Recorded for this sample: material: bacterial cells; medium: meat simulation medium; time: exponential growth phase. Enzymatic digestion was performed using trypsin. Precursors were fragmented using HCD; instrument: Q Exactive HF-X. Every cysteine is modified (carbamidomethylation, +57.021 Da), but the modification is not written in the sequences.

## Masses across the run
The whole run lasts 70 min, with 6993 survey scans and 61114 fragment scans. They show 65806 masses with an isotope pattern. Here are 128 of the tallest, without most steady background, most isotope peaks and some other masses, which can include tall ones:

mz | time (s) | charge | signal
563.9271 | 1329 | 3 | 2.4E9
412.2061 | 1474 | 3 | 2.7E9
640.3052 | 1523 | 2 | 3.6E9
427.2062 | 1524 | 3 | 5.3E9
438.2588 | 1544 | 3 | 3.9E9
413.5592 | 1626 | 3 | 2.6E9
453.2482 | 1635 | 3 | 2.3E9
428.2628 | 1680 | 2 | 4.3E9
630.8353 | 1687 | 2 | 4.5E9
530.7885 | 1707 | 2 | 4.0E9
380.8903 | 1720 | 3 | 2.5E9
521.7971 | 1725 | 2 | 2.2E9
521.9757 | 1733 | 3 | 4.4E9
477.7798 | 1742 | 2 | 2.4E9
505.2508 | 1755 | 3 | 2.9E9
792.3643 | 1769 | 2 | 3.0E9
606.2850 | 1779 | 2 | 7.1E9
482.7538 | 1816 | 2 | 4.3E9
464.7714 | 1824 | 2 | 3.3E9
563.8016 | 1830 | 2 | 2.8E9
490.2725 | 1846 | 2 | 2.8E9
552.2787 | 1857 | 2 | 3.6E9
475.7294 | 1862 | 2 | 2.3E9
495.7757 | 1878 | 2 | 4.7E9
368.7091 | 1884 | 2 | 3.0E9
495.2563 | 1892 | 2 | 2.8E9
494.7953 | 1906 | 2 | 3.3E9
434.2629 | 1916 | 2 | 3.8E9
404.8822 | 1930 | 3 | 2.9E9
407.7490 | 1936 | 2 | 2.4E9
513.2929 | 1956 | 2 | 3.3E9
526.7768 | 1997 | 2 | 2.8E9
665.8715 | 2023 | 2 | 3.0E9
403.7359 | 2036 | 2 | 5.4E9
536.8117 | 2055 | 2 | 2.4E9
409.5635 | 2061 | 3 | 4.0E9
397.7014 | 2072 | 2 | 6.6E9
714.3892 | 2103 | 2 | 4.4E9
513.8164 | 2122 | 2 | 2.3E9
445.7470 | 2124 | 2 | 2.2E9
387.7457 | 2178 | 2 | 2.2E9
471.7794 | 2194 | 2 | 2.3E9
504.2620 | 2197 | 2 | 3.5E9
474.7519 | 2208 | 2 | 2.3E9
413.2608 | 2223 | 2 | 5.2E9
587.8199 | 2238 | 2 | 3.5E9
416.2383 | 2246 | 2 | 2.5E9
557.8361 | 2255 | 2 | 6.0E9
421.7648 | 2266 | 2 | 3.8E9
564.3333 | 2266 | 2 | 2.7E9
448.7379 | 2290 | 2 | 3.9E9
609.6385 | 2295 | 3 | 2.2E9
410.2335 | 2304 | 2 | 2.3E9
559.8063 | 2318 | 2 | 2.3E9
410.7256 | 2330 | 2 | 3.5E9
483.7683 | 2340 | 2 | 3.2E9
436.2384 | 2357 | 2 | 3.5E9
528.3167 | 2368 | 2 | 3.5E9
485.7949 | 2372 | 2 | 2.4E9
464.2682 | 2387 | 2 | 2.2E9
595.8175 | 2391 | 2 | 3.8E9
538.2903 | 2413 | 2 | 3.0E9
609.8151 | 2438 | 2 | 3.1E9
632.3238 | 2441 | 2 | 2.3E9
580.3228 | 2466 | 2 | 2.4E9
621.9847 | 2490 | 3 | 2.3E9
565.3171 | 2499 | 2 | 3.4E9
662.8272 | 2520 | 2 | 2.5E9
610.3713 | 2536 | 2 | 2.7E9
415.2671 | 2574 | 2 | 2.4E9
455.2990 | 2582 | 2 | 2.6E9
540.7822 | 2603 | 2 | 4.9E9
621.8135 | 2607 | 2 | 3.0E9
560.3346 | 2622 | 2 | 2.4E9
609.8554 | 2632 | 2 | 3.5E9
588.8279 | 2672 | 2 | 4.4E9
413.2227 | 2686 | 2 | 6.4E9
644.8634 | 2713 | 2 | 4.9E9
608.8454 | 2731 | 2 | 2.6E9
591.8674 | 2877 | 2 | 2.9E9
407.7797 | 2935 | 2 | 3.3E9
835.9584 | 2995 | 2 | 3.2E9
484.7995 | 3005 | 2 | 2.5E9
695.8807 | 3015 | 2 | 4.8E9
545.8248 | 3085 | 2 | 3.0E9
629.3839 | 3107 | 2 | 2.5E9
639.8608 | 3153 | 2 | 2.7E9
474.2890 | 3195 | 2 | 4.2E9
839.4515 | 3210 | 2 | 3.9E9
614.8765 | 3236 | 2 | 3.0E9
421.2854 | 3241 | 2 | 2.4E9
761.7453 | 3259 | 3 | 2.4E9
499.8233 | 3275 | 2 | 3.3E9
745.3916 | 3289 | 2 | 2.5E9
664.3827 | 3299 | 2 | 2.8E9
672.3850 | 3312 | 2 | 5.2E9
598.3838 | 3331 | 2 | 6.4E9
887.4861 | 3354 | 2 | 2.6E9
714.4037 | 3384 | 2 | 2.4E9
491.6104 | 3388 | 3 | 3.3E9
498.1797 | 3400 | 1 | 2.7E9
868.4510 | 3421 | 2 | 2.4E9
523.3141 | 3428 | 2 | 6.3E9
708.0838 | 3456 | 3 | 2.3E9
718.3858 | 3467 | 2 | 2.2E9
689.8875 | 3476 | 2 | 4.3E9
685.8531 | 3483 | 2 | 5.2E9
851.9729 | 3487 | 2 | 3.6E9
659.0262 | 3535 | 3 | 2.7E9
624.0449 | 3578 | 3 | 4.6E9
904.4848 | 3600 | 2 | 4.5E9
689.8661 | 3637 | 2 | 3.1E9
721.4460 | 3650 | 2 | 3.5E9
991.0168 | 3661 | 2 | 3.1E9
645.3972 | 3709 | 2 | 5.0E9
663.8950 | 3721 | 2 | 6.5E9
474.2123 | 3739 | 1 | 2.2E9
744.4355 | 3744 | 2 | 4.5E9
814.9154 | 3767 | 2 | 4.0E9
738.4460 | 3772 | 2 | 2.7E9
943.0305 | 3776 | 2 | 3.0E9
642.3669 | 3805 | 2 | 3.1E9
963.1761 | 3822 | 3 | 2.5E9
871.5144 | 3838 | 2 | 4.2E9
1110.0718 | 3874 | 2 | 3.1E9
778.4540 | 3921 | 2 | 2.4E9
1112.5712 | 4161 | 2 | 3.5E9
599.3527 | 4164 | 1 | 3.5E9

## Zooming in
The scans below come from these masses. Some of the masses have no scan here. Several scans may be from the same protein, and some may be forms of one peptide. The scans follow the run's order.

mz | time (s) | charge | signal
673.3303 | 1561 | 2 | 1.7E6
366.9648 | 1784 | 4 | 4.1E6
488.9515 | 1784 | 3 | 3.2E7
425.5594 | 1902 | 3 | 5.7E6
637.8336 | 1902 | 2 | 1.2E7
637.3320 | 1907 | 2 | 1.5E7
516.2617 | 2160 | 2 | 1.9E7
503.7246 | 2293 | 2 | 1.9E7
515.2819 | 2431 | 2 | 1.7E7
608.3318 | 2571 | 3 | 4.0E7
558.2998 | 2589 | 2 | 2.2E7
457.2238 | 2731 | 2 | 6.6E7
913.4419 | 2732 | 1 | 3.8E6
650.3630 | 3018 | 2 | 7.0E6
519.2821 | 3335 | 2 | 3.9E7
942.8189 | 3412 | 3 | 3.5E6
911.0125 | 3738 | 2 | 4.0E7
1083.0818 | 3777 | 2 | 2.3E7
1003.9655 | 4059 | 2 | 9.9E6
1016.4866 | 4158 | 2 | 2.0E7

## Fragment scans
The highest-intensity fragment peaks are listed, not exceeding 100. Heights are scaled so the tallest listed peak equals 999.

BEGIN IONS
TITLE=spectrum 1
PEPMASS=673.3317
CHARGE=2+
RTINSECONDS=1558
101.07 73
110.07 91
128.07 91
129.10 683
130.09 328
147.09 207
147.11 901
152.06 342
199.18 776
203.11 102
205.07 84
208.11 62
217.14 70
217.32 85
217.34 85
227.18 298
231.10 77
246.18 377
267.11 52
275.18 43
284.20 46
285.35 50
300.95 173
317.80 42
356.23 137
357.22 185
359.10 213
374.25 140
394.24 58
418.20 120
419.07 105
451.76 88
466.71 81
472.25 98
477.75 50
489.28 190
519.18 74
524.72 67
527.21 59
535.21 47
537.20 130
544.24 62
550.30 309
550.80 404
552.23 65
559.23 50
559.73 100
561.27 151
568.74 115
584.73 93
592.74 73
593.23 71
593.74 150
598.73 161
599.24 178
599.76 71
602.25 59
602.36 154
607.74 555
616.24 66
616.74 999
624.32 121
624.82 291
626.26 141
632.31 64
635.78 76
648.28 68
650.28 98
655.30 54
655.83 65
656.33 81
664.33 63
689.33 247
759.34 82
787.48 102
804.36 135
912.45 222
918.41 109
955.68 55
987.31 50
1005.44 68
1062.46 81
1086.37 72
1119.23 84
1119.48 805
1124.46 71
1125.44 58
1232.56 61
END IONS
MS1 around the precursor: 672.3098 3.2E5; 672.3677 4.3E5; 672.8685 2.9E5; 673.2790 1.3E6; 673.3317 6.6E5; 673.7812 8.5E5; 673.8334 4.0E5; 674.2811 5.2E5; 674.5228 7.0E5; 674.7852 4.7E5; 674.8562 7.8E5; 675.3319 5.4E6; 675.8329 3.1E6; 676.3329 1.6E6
Peak annotations:
* 147.11 = y1
* 561.27 = y5
* 632.31 = y6
* 689.33 = y7
* 804.36 = y8
* 918.41 = y9
* 1005.44 = y10
* 1062.46 = y11
* 1119.48 = y12
* 1232.56 = y13
* 227.18 = b2
* 284.20 = b3
* 129.10 = y1-H2O
* 130.09 = y1-NH3
* 544.24 = y5-NH3
* 199.18 = a2
* 664.33 = precursor-H2O(2+)
Leading candidate: ILGGSNDGAGNNEK [secure, 99%]
Protein: Oleate hydratase (CKN69_12290, A0A7Z8G3I6)

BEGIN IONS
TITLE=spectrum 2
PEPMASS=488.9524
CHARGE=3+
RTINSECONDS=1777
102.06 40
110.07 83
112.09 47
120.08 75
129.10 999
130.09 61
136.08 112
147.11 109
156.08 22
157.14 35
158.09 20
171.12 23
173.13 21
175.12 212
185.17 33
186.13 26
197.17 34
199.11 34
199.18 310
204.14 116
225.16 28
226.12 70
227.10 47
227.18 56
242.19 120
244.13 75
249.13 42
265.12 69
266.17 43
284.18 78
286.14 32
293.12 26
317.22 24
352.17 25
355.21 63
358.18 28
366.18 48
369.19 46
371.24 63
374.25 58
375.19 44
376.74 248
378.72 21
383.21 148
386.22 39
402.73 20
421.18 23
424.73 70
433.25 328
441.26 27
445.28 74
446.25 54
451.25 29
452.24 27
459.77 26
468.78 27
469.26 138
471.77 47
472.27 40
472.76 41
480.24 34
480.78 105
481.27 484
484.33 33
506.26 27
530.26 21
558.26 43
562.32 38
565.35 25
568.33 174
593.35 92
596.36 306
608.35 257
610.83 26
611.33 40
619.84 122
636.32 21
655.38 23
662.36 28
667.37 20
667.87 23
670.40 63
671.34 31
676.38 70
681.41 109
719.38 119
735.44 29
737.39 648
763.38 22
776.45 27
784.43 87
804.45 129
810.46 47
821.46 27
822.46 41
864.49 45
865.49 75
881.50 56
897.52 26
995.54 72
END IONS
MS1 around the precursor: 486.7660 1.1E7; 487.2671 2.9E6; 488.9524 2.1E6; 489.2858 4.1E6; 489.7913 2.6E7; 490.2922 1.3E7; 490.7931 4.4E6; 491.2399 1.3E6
Peak annotations:
* 147.11 = y1
* 284.18 = y2
* 355.21 = y3
* 469.26 = y4
* 568.33 = y5
* 681.41 = y6
* 810.46 = y7
* 881.50 = y8
* 441.26 = y8(2+)
* 995.54 = y9
* 562.32 = y10(2+)
* 619.84 = y11(2+)
* 676.38 = y12(2+)
* 227.18 = b2
* 655.38 = b6
* 784.43 = b7
* 897.52 = b8
* 129.10 = y1-H2O
* 130.09 = y1-NH3
* 266.17 = y2-H2O
* 451.25 = y4-H2O
* 452.24 = y4-NH3
* 610.83 = y11-H2O(2+)
* 611.33 = y11-NH3(2+)
* 667.37 = y12-H2O(2+)
* 667.87 = y12-NH3(2+)
* 199.18 = a2
* 358.18 = int. DKN
* 102.06 = imm. E
* 110.07 = imm. H
Leading candidate: LIDKNAEIVNAHK [secure, 99%]
Protein: Oleate hydratase (CKN69_12290, A0A7Z8G3I6)
Likely also present: LKEYAGIGK (2+, m/z 489.79): y2 204.14, b2 242.19, y3 317.22, b3 371.24, y4 374.25, y5 445.28, y6 608.35, b6 662.36, y7 737.39, y8 865.49

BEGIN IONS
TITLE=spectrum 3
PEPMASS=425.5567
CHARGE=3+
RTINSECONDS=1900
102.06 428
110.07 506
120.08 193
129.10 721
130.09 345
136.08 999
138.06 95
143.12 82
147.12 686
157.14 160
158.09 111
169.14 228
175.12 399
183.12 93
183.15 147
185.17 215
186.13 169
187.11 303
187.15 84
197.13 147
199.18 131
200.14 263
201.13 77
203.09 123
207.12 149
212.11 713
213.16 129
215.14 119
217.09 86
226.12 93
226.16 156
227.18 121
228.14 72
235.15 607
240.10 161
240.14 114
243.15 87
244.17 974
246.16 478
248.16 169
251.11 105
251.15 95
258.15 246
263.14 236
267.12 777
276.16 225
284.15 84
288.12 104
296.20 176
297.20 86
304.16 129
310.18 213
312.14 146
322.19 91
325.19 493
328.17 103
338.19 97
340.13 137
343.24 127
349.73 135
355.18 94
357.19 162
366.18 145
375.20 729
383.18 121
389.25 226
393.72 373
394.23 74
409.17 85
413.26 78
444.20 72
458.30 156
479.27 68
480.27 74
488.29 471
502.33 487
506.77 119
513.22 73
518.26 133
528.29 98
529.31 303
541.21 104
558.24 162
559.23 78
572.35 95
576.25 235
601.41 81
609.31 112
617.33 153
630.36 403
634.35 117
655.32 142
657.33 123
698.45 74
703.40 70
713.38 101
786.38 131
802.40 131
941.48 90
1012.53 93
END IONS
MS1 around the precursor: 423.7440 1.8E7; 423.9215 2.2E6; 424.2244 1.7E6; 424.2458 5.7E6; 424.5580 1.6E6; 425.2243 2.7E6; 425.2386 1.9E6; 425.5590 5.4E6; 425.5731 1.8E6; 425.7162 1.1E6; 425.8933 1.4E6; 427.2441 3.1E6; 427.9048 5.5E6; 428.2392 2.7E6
Peak annotations:
* 175.12 = y1
* 246.16 = y2
* 375.20 = y3
* 488.29 = y4
* 617.33 = y5
* 243.15 = b2
* 413.26 = b4
* 528.29 = b5
* 657.33 = b6
* 786.38 = b7
* 158.09 = y1-NH3
* 357.19 = y3-H2O
* 226.12 = b2-NH3
* 102.06 = imm. E
Leading candidate: NKGIDEEIEAR as its M+1 isotope [probable, 90%]
Protein: Oleate hydratase (CKN69_12290, A0A7Z8G3I6)

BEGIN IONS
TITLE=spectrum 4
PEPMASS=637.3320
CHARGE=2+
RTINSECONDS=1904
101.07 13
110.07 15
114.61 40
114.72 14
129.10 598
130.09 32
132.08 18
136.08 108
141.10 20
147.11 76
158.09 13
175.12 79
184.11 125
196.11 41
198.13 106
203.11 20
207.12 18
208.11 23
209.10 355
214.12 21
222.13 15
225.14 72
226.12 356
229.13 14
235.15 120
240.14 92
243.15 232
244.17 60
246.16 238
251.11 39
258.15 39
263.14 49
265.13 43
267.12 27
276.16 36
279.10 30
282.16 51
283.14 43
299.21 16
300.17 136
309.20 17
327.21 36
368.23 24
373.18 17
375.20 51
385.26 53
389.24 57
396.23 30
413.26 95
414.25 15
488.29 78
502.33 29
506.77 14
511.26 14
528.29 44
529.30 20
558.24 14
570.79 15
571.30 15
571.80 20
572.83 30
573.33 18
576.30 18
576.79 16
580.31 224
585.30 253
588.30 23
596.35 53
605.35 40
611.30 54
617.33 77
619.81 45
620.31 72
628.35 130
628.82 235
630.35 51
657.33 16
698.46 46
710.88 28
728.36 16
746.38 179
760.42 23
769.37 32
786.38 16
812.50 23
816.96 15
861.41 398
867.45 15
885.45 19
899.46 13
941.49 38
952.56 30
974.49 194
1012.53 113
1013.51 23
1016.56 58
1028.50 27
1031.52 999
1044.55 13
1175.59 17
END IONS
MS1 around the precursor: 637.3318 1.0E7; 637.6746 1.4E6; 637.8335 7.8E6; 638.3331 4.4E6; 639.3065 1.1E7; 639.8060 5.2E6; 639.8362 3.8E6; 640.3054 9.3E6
Peak annotations:
* 175.12 = y1
* 246.16 = y2
* 375.20 = y3
* 488.29 = y4
* 617.33 = y5
* 746.38 = y6
* 861.41 = y7
* 974.49 = y8
* 1031.52 = y9
* 580.31 = y10(2+)
* 243.15 = b2
* 300.17 = b3
* 413.26 = b4
* 528.29 = b5
* 657.33 = b6
* 786.38 = b7
* 899.46 = b8
* 1028.50 = b9
* 158.09 = y1-NH3
* 229.13 = y2-NH3
* 728.36 = y6-H2O
* 1013.51 = y9-H2O
* 571.80 = y10-NH3(2+)
* 225.14 = b2-H2O
* 226.12 = b2-NH3
* 282.16 = b3-H2O
* 283.14 = b3-NH3
* 396.23 = b4-NH3
* 511.26 = b5-NH3
* 385.26 = a4
* 628.82 = precursor-NH3(2+)
* 299.21 = int. KGI
Leading candidate: NKGIDEEIEAR [secure, 99%]
Protein: Oleate hydratase (CKN69_12290, A0A7Z8G3I6)

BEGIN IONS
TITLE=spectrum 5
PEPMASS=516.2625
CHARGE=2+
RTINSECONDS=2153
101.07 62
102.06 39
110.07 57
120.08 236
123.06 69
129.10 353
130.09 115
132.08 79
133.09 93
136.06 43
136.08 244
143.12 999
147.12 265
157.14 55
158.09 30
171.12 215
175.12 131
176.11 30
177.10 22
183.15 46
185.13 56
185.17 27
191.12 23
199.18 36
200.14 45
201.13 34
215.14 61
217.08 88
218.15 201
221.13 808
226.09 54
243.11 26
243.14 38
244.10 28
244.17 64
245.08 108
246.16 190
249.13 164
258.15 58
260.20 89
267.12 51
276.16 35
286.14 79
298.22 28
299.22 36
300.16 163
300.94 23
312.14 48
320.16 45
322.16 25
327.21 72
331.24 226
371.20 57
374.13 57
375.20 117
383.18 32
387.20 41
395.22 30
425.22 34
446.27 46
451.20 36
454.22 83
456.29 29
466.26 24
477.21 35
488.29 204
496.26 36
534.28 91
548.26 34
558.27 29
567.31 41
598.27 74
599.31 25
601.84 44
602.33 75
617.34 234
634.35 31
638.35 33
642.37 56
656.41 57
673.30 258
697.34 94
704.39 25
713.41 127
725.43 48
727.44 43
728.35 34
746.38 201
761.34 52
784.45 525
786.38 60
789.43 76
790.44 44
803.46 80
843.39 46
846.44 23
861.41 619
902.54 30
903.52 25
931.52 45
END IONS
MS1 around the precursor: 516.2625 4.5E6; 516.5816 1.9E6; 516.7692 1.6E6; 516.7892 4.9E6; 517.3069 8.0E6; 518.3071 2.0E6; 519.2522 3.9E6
Compared with scan 4, this peptide measures about 242.14 Da lighter. The peaks in common include scan 4's y1, y2, y3, y4, y5, y6 and y7. Moved by the same mass: that scan's b4 to 171.12 (b2 here), b5 to 286.14 (b3 here).
Peak annotations:
* 175.12 = y1
* 246.16 = y2
* 375.20 = y3
* 488.29 = y4
* 617.34 = y5
* 746.38 = y6
* 861.41 = y7
* 171.12 = b2
* 286.14 = b3
* 158.09 = y1-NH3
* 843.39 = y7-H2O
* 143.12 = a2
* 374.13 = int. DEE
* 102.06 = imm. E
Leading candidate: GIDEEIEAR [secure, 99%]
Protein: Oleate hydratase (CKN69_12290, A0A7Z8G3I6)
Likely also present: KVVTDLDLK (2+, m/z 515.82): y1 147.12, y2 260.20, b6 656.41, y6 704.39, y7 803.46, y8 902.54

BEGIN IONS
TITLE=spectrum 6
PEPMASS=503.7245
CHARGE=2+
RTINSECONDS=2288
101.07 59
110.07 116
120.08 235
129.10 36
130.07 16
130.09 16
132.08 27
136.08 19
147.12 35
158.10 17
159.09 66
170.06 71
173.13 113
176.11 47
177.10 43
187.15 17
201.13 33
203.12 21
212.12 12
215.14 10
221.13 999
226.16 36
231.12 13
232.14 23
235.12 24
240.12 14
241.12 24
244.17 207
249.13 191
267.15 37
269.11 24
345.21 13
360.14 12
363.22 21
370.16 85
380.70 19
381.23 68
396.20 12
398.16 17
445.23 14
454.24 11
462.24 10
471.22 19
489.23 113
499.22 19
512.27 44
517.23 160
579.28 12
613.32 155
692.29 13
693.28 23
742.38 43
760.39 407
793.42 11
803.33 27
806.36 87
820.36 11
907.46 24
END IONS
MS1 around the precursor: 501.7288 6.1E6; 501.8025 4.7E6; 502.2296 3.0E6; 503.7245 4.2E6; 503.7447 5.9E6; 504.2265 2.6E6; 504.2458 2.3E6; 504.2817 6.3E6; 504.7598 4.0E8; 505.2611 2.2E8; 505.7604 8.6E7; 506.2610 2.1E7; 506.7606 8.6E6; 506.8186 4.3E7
Peak annotations:
* 147.12 = y1
* 462.24 = y3
* 692.29 = y5
* 820.36 = y6
* 130.09 = y1-NH3
* 803.33 = y6-NH3
* 159.09 = imm. W
Leading candidate: WQDDWEK [probable, 90%]
Protein: Oleate hydratase (CKN69_12290, A0A7Z8G3I6)

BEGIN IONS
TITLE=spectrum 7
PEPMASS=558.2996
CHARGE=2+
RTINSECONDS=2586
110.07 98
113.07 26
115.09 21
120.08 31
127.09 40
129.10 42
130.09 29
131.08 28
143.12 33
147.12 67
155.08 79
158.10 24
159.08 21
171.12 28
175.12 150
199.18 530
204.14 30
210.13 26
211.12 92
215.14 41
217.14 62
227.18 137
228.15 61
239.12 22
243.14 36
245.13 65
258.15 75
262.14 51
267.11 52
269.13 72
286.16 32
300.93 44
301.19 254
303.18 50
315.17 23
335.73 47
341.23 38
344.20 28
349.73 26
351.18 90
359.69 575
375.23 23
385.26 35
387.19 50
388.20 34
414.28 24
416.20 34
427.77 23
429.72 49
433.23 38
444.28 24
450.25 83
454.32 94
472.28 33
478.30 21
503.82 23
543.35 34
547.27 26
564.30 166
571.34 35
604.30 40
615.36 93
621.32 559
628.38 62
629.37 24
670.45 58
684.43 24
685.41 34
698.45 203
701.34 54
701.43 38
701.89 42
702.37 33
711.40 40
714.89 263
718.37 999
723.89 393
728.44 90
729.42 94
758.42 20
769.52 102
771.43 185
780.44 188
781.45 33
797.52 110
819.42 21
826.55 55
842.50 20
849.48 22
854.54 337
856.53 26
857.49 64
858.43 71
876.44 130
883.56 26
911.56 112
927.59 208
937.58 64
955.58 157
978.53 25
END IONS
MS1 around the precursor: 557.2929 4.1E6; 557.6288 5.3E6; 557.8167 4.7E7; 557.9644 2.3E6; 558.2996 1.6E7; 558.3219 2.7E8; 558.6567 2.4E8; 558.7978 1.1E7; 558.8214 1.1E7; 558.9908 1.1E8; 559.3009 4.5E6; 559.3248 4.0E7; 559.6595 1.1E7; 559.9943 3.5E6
Peak annotations:
* 147.12 = y1
* 262.14 = y2
* 375.23 = y3
* 849.48 = y7
* 978.53 = y8
* 267.11 = b2
* 129.10 = y1-H2O
* 130.09 = y1-NH3
* 239.12 = a2
* 110.07 = imm. H
* 120.08 = imm. F
Leading candidate: HEVDFILDK [probable, 90%]
Protein: Oleate hydratase (CKN69_12290, A0A7Z8G3I6)
Likely also present: SGLEISNLPGK (2+, m/z 557.82): y2 204.14, b3 258.15, y3 301.19, b4 387.19, y4 414.28, y6 615.36, y7 728.44, y8 857.49

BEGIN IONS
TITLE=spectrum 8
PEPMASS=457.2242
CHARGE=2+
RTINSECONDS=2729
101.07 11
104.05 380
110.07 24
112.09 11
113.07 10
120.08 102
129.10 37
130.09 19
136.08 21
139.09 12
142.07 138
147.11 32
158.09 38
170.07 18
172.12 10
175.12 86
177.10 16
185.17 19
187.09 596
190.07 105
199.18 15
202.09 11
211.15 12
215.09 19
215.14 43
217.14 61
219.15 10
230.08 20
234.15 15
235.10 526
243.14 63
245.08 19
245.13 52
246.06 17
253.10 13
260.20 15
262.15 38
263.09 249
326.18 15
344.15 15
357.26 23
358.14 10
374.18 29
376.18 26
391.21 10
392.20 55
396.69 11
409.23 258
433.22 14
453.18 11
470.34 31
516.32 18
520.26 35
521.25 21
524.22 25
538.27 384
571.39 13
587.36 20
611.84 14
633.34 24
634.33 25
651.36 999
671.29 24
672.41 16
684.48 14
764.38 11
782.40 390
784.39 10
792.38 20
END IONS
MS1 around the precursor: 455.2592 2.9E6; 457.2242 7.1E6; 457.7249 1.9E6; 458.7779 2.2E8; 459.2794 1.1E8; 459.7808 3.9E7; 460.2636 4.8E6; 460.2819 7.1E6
Peak annotations:
* 175.12 = y1
* 262.15 = y2
* 409.23 = y3
* 538.27 = y4
* 651.36 = y5
* 326.18 = y5(2+)
* 782.40 = y6
* 263.09 = b2
* 376.18 = b3
* 158.09 = y1-NH3
* 245.13 = y2-NH3
* 391.21 = y3-H2O
* 392.20 = y3-NH3
* 520.26 = y4-H2O
* 633.34 = y5-H2O
* 634.33 = y5-NH3
* 764.38 = y6-H2O
* 245.08 = b2-H2O
* 235.10 = a2
* 215.14 = int. LE-CO
* 243.14 = int. LE
* 374.18 = int. MLE
* 521.25 = int. MLEF
* 104.05 = imm. M
* 112.09 = imm. R-NH3
* 120.08 = imm. F
Leading candidate: MMLEFSR [secure, 99%]
Protein: Oleate hydratase (CKN69_12290, A0A7Z8G3I6)

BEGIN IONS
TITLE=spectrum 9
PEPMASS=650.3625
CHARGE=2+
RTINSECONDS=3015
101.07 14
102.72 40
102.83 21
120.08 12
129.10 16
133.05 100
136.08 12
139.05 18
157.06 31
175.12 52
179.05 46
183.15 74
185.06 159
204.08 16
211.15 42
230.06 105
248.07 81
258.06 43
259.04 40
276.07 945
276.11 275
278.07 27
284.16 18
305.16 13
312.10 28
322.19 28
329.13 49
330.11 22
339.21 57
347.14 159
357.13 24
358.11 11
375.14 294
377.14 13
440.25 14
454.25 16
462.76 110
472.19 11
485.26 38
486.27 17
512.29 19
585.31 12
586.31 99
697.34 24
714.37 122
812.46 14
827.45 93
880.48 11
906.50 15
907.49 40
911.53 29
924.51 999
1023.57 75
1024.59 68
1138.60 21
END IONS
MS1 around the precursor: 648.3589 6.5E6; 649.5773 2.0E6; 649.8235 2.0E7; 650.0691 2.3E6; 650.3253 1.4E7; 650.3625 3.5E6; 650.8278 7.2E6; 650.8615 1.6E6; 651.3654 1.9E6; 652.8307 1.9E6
Peak annotations:
* 179.05 = y1
* 276.11 = y2
* 486.27 = b4
* 812.46 = b7
* 911.53 = b8
* 1024.59 = b9
* 585.31 = y10-NH3(2+)
* 133.05 = imm. C(cam)
Leading candidate: IKEDIVNVIPC [uncertain, 45%]
Protein: Oleate hydratase (CKN69_12290, A0A7Z8G3I6), if the peptide is right

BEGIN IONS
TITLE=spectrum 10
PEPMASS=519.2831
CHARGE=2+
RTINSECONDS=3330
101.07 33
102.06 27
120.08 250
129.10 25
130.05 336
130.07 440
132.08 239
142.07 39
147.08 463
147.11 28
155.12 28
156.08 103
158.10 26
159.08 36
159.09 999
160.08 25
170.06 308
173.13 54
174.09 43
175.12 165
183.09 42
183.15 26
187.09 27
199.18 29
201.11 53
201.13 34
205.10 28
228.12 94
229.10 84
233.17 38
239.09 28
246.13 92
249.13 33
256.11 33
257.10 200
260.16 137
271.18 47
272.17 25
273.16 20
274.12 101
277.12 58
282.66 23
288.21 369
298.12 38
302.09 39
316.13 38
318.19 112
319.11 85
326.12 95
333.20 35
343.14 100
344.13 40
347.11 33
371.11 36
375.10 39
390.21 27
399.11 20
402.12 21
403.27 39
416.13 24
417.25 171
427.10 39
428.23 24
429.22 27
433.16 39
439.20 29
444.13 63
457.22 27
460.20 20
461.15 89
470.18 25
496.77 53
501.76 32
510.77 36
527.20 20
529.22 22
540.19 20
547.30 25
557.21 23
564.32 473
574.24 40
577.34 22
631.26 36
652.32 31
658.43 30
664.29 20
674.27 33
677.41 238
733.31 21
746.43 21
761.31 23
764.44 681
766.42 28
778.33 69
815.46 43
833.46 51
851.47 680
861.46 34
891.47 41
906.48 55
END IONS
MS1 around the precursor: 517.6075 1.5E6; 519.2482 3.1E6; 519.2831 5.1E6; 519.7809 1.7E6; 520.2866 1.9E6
Peak annotations:
* 175.12 = y1
* 288.21 = y2
* 417.25 = y3
* 564.32 = y4
* 282.66 = y4(2+)
* 677.41 = y5
* 764.44 = y6
* 851.47 = y7
* 274.12 = b2
* 158.10 = y1-NH3
* 271.18 = y2-NH3
* 547.30 = y4-NH3
* 746.43 = y6-H2O
* 833.46 = y7-H2O
* 256.11 = b2-H2O
* 343.14 = b3-H2O
* 246.13 = a2
* 510.77 = precursor-NH3(2+)
* 173.13 = int. SL-CO
* 201.13 = int. SL
* 249.13 = int. FE-CO
* 277.12 = int. FE
* 390.21 = int. LFE
* 102.06 = imm. E
* 120.08 = imm. F
* 159.09 = imm. W
Leading candidate: WSSLFELR [secure, 99%]
Protein: Oleate hydratase (CKN69_12290, A0A7Z8G3I6)

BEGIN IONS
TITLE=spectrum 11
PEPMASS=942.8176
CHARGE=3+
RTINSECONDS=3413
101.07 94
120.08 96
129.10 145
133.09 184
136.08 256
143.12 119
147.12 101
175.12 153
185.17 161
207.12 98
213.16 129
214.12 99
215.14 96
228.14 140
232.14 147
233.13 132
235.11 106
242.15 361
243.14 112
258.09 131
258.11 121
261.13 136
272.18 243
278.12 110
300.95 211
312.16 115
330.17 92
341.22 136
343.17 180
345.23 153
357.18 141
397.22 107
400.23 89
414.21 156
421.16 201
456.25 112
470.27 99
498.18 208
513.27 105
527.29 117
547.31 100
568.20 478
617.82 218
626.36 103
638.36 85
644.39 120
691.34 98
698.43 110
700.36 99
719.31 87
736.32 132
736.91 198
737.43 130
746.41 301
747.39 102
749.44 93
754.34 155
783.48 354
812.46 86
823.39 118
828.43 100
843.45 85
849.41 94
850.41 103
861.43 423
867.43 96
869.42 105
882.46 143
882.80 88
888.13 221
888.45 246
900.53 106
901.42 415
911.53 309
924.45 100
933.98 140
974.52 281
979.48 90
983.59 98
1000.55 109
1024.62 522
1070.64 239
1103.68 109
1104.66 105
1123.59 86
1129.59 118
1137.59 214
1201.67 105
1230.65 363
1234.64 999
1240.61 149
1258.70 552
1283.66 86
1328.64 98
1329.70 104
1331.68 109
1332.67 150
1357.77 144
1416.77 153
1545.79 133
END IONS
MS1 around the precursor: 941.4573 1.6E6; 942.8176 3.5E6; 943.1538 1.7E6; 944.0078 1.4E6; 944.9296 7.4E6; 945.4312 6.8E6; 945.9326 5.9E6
Peak annotations:
* 175.12 = y1
* 272.18 = y2
* 400.23 = y3
* 547.31 = y4
* 746.41 = y6
* 861.43 = y7
* 974.52 = y8
* 1137.59 = y9
* 1234.64 = y10
* 617.82 = y10(2+)
* 691.34 = y11(2+)
* 901.42 = y14(2+)
* 698.43 = b6
* 812.46 = b7
* 911.53 = b8
* 1024.62 = b9
* 869.42 = y14-CH4SO(2+)
* 421.16 = int. PCY
* 568.20 = int. PCYM[Oxidation]
* 101.07 = imm. Q
* 120.08 = imm. F
* 136.08 = imm. Y
Leading candidate: IKEDIVNVIPCYM[Oxidation]PYIDAQFQPR as its M+1 isotope [secure, 99%]
Protein: Oleate hydratase (CKN69_12290, A0A7Z8G3I6)

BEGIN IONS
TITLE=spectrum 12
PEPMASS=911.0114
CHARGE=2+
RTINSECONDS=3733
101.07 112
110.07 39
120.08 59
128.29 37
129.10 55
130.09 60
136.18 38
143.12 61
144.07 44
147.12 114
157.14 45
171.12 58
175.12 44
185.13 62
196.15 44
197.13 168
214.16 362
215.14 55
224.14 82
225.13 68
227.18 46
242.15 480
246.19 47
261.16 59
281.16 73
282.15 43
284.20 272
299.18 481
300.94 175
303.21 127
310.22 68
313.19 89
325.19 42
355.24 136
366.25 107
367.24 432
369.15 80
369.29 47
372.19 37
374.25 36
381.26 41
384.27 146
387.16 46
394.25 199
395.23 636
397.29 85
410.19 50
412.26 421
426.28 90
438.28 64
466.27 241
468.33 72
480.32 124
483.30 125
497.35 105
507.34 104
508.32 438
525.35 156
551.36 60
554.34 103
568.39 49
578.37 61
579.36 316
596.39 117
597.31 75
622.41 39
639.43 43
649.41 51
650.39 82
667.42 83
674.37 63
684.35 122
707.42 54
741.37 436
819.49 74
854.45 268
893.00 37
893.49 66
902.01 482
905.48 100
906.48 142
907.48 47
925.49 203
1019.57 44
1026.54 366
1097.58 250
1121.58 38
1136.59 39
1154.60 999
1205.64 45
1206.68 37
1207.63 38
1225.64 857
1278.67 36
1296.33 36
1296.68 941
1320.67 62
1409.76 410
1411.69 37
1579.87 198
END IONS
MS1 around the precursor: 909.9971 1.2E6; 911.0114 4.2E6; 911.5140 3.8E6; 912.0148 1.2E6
Peak annotations:
* 147.12 = y1
* 246.19 = y2
* 303.21 = y3
* 466.27 = y4
* 597.31 = y5
* 684.35 = y6
* 741.37 = y7
* 854.45 = y8
* 925.49 = y9
* 1026.54 = y10
* 1097.58 = y11
* 1154.60 = y12
* 1225.64 = y13
* 1296.68 = y14
* 1409.76 = y15
* 1579.87 = y17
* 242.15 = b2
* 299.18 = b3
* 412.26 = b4
* 525.35 = b5
* 596.39 = b6
* 667.42 = b7
* 129.10 = y1-H2O
* 130.09 = y1-NH3
* 907.48 = y9-H2O
* 1136.59 = y12-H2O
* 1207.63 = y13-H2O
* 1278.67 = y14-H2O
* 224.14 = b2-H2O
* 225.13 = b2-NH3
* 281.16 = b3-H2O
* 282.15 = b3-NH3
* 394.25 = b4-H2O
* 395.23 = b4-NH3
* 507.34 = b5-H2O
* 508.32 = b5-NH3
* 578.37 = b6-H2O
* 579.36 = b6-NH3
* 649.41 = b7-H2O
* 650.39 = b7-NH3
* 707.42 = b8-NH3
* 101.07 = a1
* 214.16 = a2
* 497.35 = a5
* 568.39 = a6
* 639.43 = a7
* 902.01 = precursor-H2O(2+)
* 143.12 = int. LG-CO
* 157.14 = int. LA-CO
* 171.12 = int. LG
* 185.13 = int. LA
* 227.18 = int. LL
* 284.20 = int. LGL
* 313.19 = int. LAAG
* 355.24 = int. GLLA
Leading candidate: QLGLLAAGATAIGSMYGVK [secure, 99%]
Protein: Oleate hydratase (CKN69_12290, A0A7Z8G3I6)

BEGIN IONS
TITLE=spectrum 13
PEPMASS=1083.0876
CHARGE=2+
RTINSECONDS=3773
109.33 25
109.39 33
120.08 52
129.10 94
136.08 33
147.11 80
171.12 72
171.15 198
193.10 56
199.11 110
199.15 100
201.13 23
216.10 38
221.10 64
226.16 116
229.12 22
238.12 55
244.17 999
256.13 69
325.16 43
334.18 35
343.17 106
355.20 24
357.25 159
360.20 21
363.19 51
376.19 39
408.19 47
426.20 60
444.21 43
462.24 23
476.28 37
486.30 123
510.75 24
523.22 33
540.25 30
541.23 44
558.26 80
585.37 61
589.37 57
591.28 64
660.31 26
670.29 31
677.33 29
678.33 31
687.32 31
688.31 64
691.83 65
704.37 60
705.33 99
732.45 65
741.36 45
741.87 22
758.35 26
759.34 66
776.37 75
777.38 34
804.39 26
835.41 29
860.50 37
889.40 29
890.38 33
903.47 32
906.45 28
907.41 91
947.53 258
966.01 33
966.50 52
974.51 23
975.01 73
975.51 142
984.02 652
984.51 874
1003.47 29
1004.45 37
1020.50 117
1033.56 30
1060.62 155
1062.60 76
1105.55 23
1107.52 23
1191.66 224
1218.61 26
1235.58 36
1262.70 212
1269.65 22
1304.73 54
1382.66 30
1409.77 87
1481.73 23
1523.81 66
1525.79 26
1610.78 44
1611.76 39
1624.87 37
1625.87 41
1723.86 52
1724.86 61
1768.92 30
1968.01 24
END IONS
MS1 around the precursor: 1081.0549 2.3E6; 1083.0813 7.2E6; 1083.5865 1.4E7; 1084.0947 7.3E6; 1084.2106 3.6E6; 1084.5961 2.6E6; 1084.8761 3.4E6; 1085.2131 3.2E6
Peak annotations:
* 147.11 = y1
* 244.17 = y2
* 357.25 = y3
* 486.30 = y4
* 585.37 = y5
* 860.50 = y7
* 947.53 = y8
* 1060.62 = y9
* 1191.66 = y10
* 1262.70 = y11
* 1409.77 = y12
* 1523.81 = y13
* 1624.87 = y14
* 1768.92 = y16
* 984.02 = y18(2+)
* 1033.56 = y19(2+)
* 199.15 = b2
* 903.47 = b9
* 974.51 = b10
* 1105.55 = b11
* 129.10 = y1-H2O
* 226.16 = y2-H2O
* 975.01 = y18-H2O(2+)
* 975.51 = y18-NH3(2+)
* 171.15 = a2
* 171.12 = int. PT-CO
* 199.11 = int. PT
* 201.13 = int. IS
* 216.10 = int. TN
* 229.12 = int. VE
* 238.12 = int. PTG-H2O
* 256.13 = int. PTG
* 343.17 = int. PTGS
* 355.20 = int. VPTG
* 376.19 = int. FVE
* 444.21 = int. PTGST
* 462.24 = int. SQFV
* 558.26 = int. PTGSTN
* 120.08 = imm. F
* 984.51 = y18(2+) isotope
* 1625.87 = y14 isotope
Leading candidate: VVPTGSTNFAMISQFVEIPK [secure, 99%]
Protein: Oleate hydratase (CKN69_12290, A0A7Z8G3I6)
Likely also present: GYLSQYMVTDNDKMEAVLENPYVLITDK (3+, m/z 1083.87): b2 221.10, b3 334.18, y3 363.19, y4 476.28, y5 589.37, y9 1062.60, y11 1304.73

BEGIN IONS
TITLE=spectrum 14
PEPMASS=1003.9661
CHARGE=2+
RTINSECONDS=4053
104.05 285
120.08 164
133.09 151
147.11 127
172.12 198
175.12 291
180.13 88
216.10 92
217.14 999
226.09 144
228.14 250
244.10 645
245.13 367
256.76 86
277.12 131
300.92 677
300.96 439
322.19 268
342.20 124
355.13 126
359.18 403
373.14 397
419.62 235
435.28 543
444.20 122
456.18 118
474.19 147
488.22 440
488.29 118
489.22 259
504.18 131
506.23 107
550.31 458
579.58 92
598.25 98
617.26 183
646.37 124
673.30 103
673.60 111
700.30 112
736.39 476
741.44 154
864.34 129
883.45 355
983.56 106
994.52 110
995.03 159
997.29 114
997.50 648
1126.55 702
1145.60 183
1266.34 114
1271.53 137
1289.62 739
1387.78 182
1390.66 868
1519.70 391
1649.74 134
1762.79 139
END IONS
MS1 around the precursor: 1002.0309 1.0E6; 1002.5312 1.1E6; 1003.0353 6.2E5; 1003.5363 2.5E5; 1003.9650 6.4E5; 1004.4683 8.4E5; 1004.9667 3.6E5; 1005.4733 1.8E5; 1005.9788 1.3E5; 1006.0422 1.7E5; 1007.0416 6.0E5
Peak annotations:
* 175.12 = y1
* 322.19 = y2
* 435.28 = y3
* 550.31 = y4
* 736.39 = y5
* 883.45 = y6
* 997.50 = y7
* 1126.55 = y8
* 1289.62 = y9
* 1390.66 = y10
* 1519.70 = y11
* 1762.79 = y13
* 245.13 = b2
* 359.18 = b3
* 488.22 = b4
* 617.26 = b5
* 1271.53 = b10
* 700.30 = b6-H2O
* 864.34 = b7-NH3
* 217.14 = a2
* 226.09 = int. NE-H2O
* 228.14 = int. LN
* 244.10 = int. NE
* 355.13 = int. NEE-H2O
* 373.14 = int. NEE
* 474.19 = int. NEET
* 104.05 = imm. M
* 120.08 = imm. F
Leading candidate: MLNEETYENFWDLFR [secure, 99%]
Protein: Oleate hydratase (CKN69_12290, A0A7Z8G3I6)

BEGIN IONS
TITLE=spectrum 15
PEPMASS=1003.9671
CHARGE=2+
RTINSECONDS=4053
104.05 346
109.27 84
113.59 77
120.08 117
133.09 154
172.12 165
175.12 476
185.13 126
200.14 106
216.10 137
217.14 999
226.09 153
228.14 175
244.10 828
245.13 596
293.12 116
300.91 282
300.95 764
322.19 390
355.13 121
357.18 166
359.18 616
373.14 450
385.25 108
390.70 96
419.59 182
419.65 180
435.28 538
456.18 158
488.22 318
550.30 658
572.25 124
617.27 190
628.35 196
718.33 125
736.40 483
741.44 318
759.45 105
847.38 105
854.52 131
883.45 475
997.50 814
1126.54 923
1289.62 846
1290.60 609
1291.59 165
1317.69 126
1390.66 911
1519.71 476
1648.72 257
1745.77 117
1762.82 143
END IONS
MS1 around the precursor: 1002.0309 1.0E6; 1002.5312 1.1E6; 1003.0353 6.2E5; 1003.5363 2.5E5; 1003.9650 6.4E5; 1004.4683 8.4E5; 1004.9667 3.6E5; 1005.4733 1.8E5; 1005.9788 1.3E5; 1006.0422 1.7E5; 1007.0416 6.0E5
Same precursor as scan 14 and at about the same time. Recurring here: scan 14's y4, y5, y6, y7, y8, y9, y10 and y11.
Peak annotations:
* 175.12 = y1
* 322.19 = y2
* 435.28 = y3
* 550.30 = y4
* 736.40 = y5
* 883.45 = y6
* 997.50 = y7
* 1126.54 = y8
* 1289.62 = y9
* 1390.66 = y10
* 1519.71 = y11
* 245.13 = b2
* 359.18 = b3
* 488.22 = b4
* 617.27 = b5
* 718.33 = b6
* 1745.77 = y13-NH3
* 217.14 = a2
* 200.14 = int. LN-CO
* 216.10 = int. NE-CO
* 226.09 = int. NE-H2O
* 228.14 = int. LN
* 244.10 = int. NE
* 293.12 = int. YE
* 355.13 = int. NEE-H2O
* 357.18 = int. LNE
* 373.14 = int. NEE
* 104.05 = imm. M
* 120.08 = imm. F
Leading candidate: MLNEETYENFWDLFR [secure, 99%]
Protein: Oleate hydratase (CKN69_12290, A0A7Z8G3I6)

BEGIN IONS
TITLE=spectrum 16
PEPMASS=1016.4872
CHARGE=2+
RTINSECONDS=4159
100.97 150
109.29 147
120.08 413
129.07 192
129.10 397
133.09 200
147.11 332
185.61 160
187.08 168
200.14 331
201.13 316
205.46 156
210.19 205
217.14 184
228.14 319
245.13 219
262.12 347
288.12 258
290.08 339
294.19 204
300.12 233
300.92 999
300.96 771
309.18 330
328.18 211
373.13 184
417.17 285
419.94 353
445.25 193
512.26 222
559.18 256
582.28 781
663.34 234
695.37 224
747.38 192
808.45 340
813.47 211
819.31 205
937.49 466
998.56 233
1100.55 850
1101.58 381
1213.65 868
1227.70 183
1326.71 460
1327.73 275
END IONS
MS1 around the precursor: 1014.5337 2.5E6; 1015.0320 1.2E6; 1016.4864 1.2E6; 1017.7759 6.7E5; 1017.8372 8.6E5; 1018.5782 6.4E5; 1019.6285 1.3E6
Peak annotations:
* 147.11 = y1
* 294.19 = y2
* 582.28 = y4
* 695.37 = y5
* 808.45 = y6
* 937.49 = y7
* 1100.55 = y8
* 1213.65 = y9
* 1326.71 = y10
* 290.08 = b2
* 819.31 = b7
* 129.10 = y1-H2O
* 373.13 = b3-H2O
* 559.18 = b5-H2O
* 288.12 = int. TGE
* 417.17 = int. TGEE
* 120.08 = imm. F
Leading candidate: ECTGEEILYELICQFK [secure, 99%]
Protein: Oleate hydratase (CKN69_12290, A0A7Z8G3I6)

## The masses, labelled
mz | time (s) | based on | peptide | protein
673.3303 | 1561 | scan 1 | ILGGSNDGAGNNEK | Oleate hydratase (A0A7Z8G3I6)
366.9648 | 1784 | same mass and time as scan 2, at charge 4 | LIDKNAEIVNAHK | Oleate hydratase (A0A7Z8G3I6)
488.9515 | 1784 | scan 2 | LIDKNAEIVNAHK | Oleate hydratase (A0A7Z8G3I6)
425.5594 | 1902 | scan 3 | NKGIDEEIEAR as its M+1 isotope | Oleate hydratase (A0A7Z8G3I6)
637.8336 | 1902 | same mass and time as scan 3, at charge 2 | NKGIDEEIEAR as its M+1 isotope | Oleate hydratase (A0A7Z8G3I6)
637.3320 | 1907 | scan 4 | NKGIDEEIEAR | Oleate hydratase (A0A7Z8G3I6)
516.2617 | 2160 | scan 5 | GIDEEIEAR | Oleate hydratase (A0A7Z8G3I6)
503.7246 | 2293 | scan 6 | WQDDWEK | Oleate hydratase (A0A7Z8G3I6)
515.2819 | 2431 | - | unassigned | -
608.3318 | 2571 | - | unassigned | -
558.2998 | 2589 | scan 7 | HEVDFILDK | Oleate hydratase (A0A7Z8G3I6)
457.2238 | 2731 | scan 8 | MMLEFSR | Oleate hydratase (A0A7Z8G3I6)
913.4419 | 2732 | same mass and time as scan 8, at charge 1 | MMLEFSR | Oleate hydratase (A0A7Z8G3I6)
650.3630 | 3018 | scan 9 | IKEDIVNVIPC (only a guess) | Oleate hydratase (A0A7Z8G3I6), if the peptide is right
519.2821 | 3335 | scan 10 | WSSLFELR | Oleate hydratase (A0A7Z8G3I6)
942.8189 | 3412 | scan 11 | IKEDIVNVIPCYM[Oxidation]PYIDAQFQPR as its M+1 isotope | Oleate hydratase (A0A7Z8G3I6)
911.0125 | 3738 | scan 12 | QLGLLAAGATAIGSMYGVK | Oleate hydratase (A0A7Z8G3I6)
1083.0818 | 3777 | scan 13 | VVPTGSTNFAMISQFVEIPK | Oleate hydratase (A0A7Z8G3I6)
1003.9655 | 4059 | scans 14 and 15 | MLNEETYENFWDLFR | Oleate hydratase (A0A7Z8G3I6)
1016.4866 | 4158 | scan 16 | ECTGEEILYELICQFK | Oleate hydratase (A0A7Z8G3I6)

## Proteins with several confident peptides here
- Scans 1, 2, 3, 4, 5, 6, 7, 8, 10, 11, 12, 13, 14, 15 and 16: 13 peptides of Oleate hydratase (CKN69_12290, A0A7Z8G3I6). These scans cover residues 5-23, 33-43, 85-98, 107-121, 152-164, 217-224, 230-236, 265-273, 444-489 and 497-516 of its 565 residues. Scan 9 may belong here too.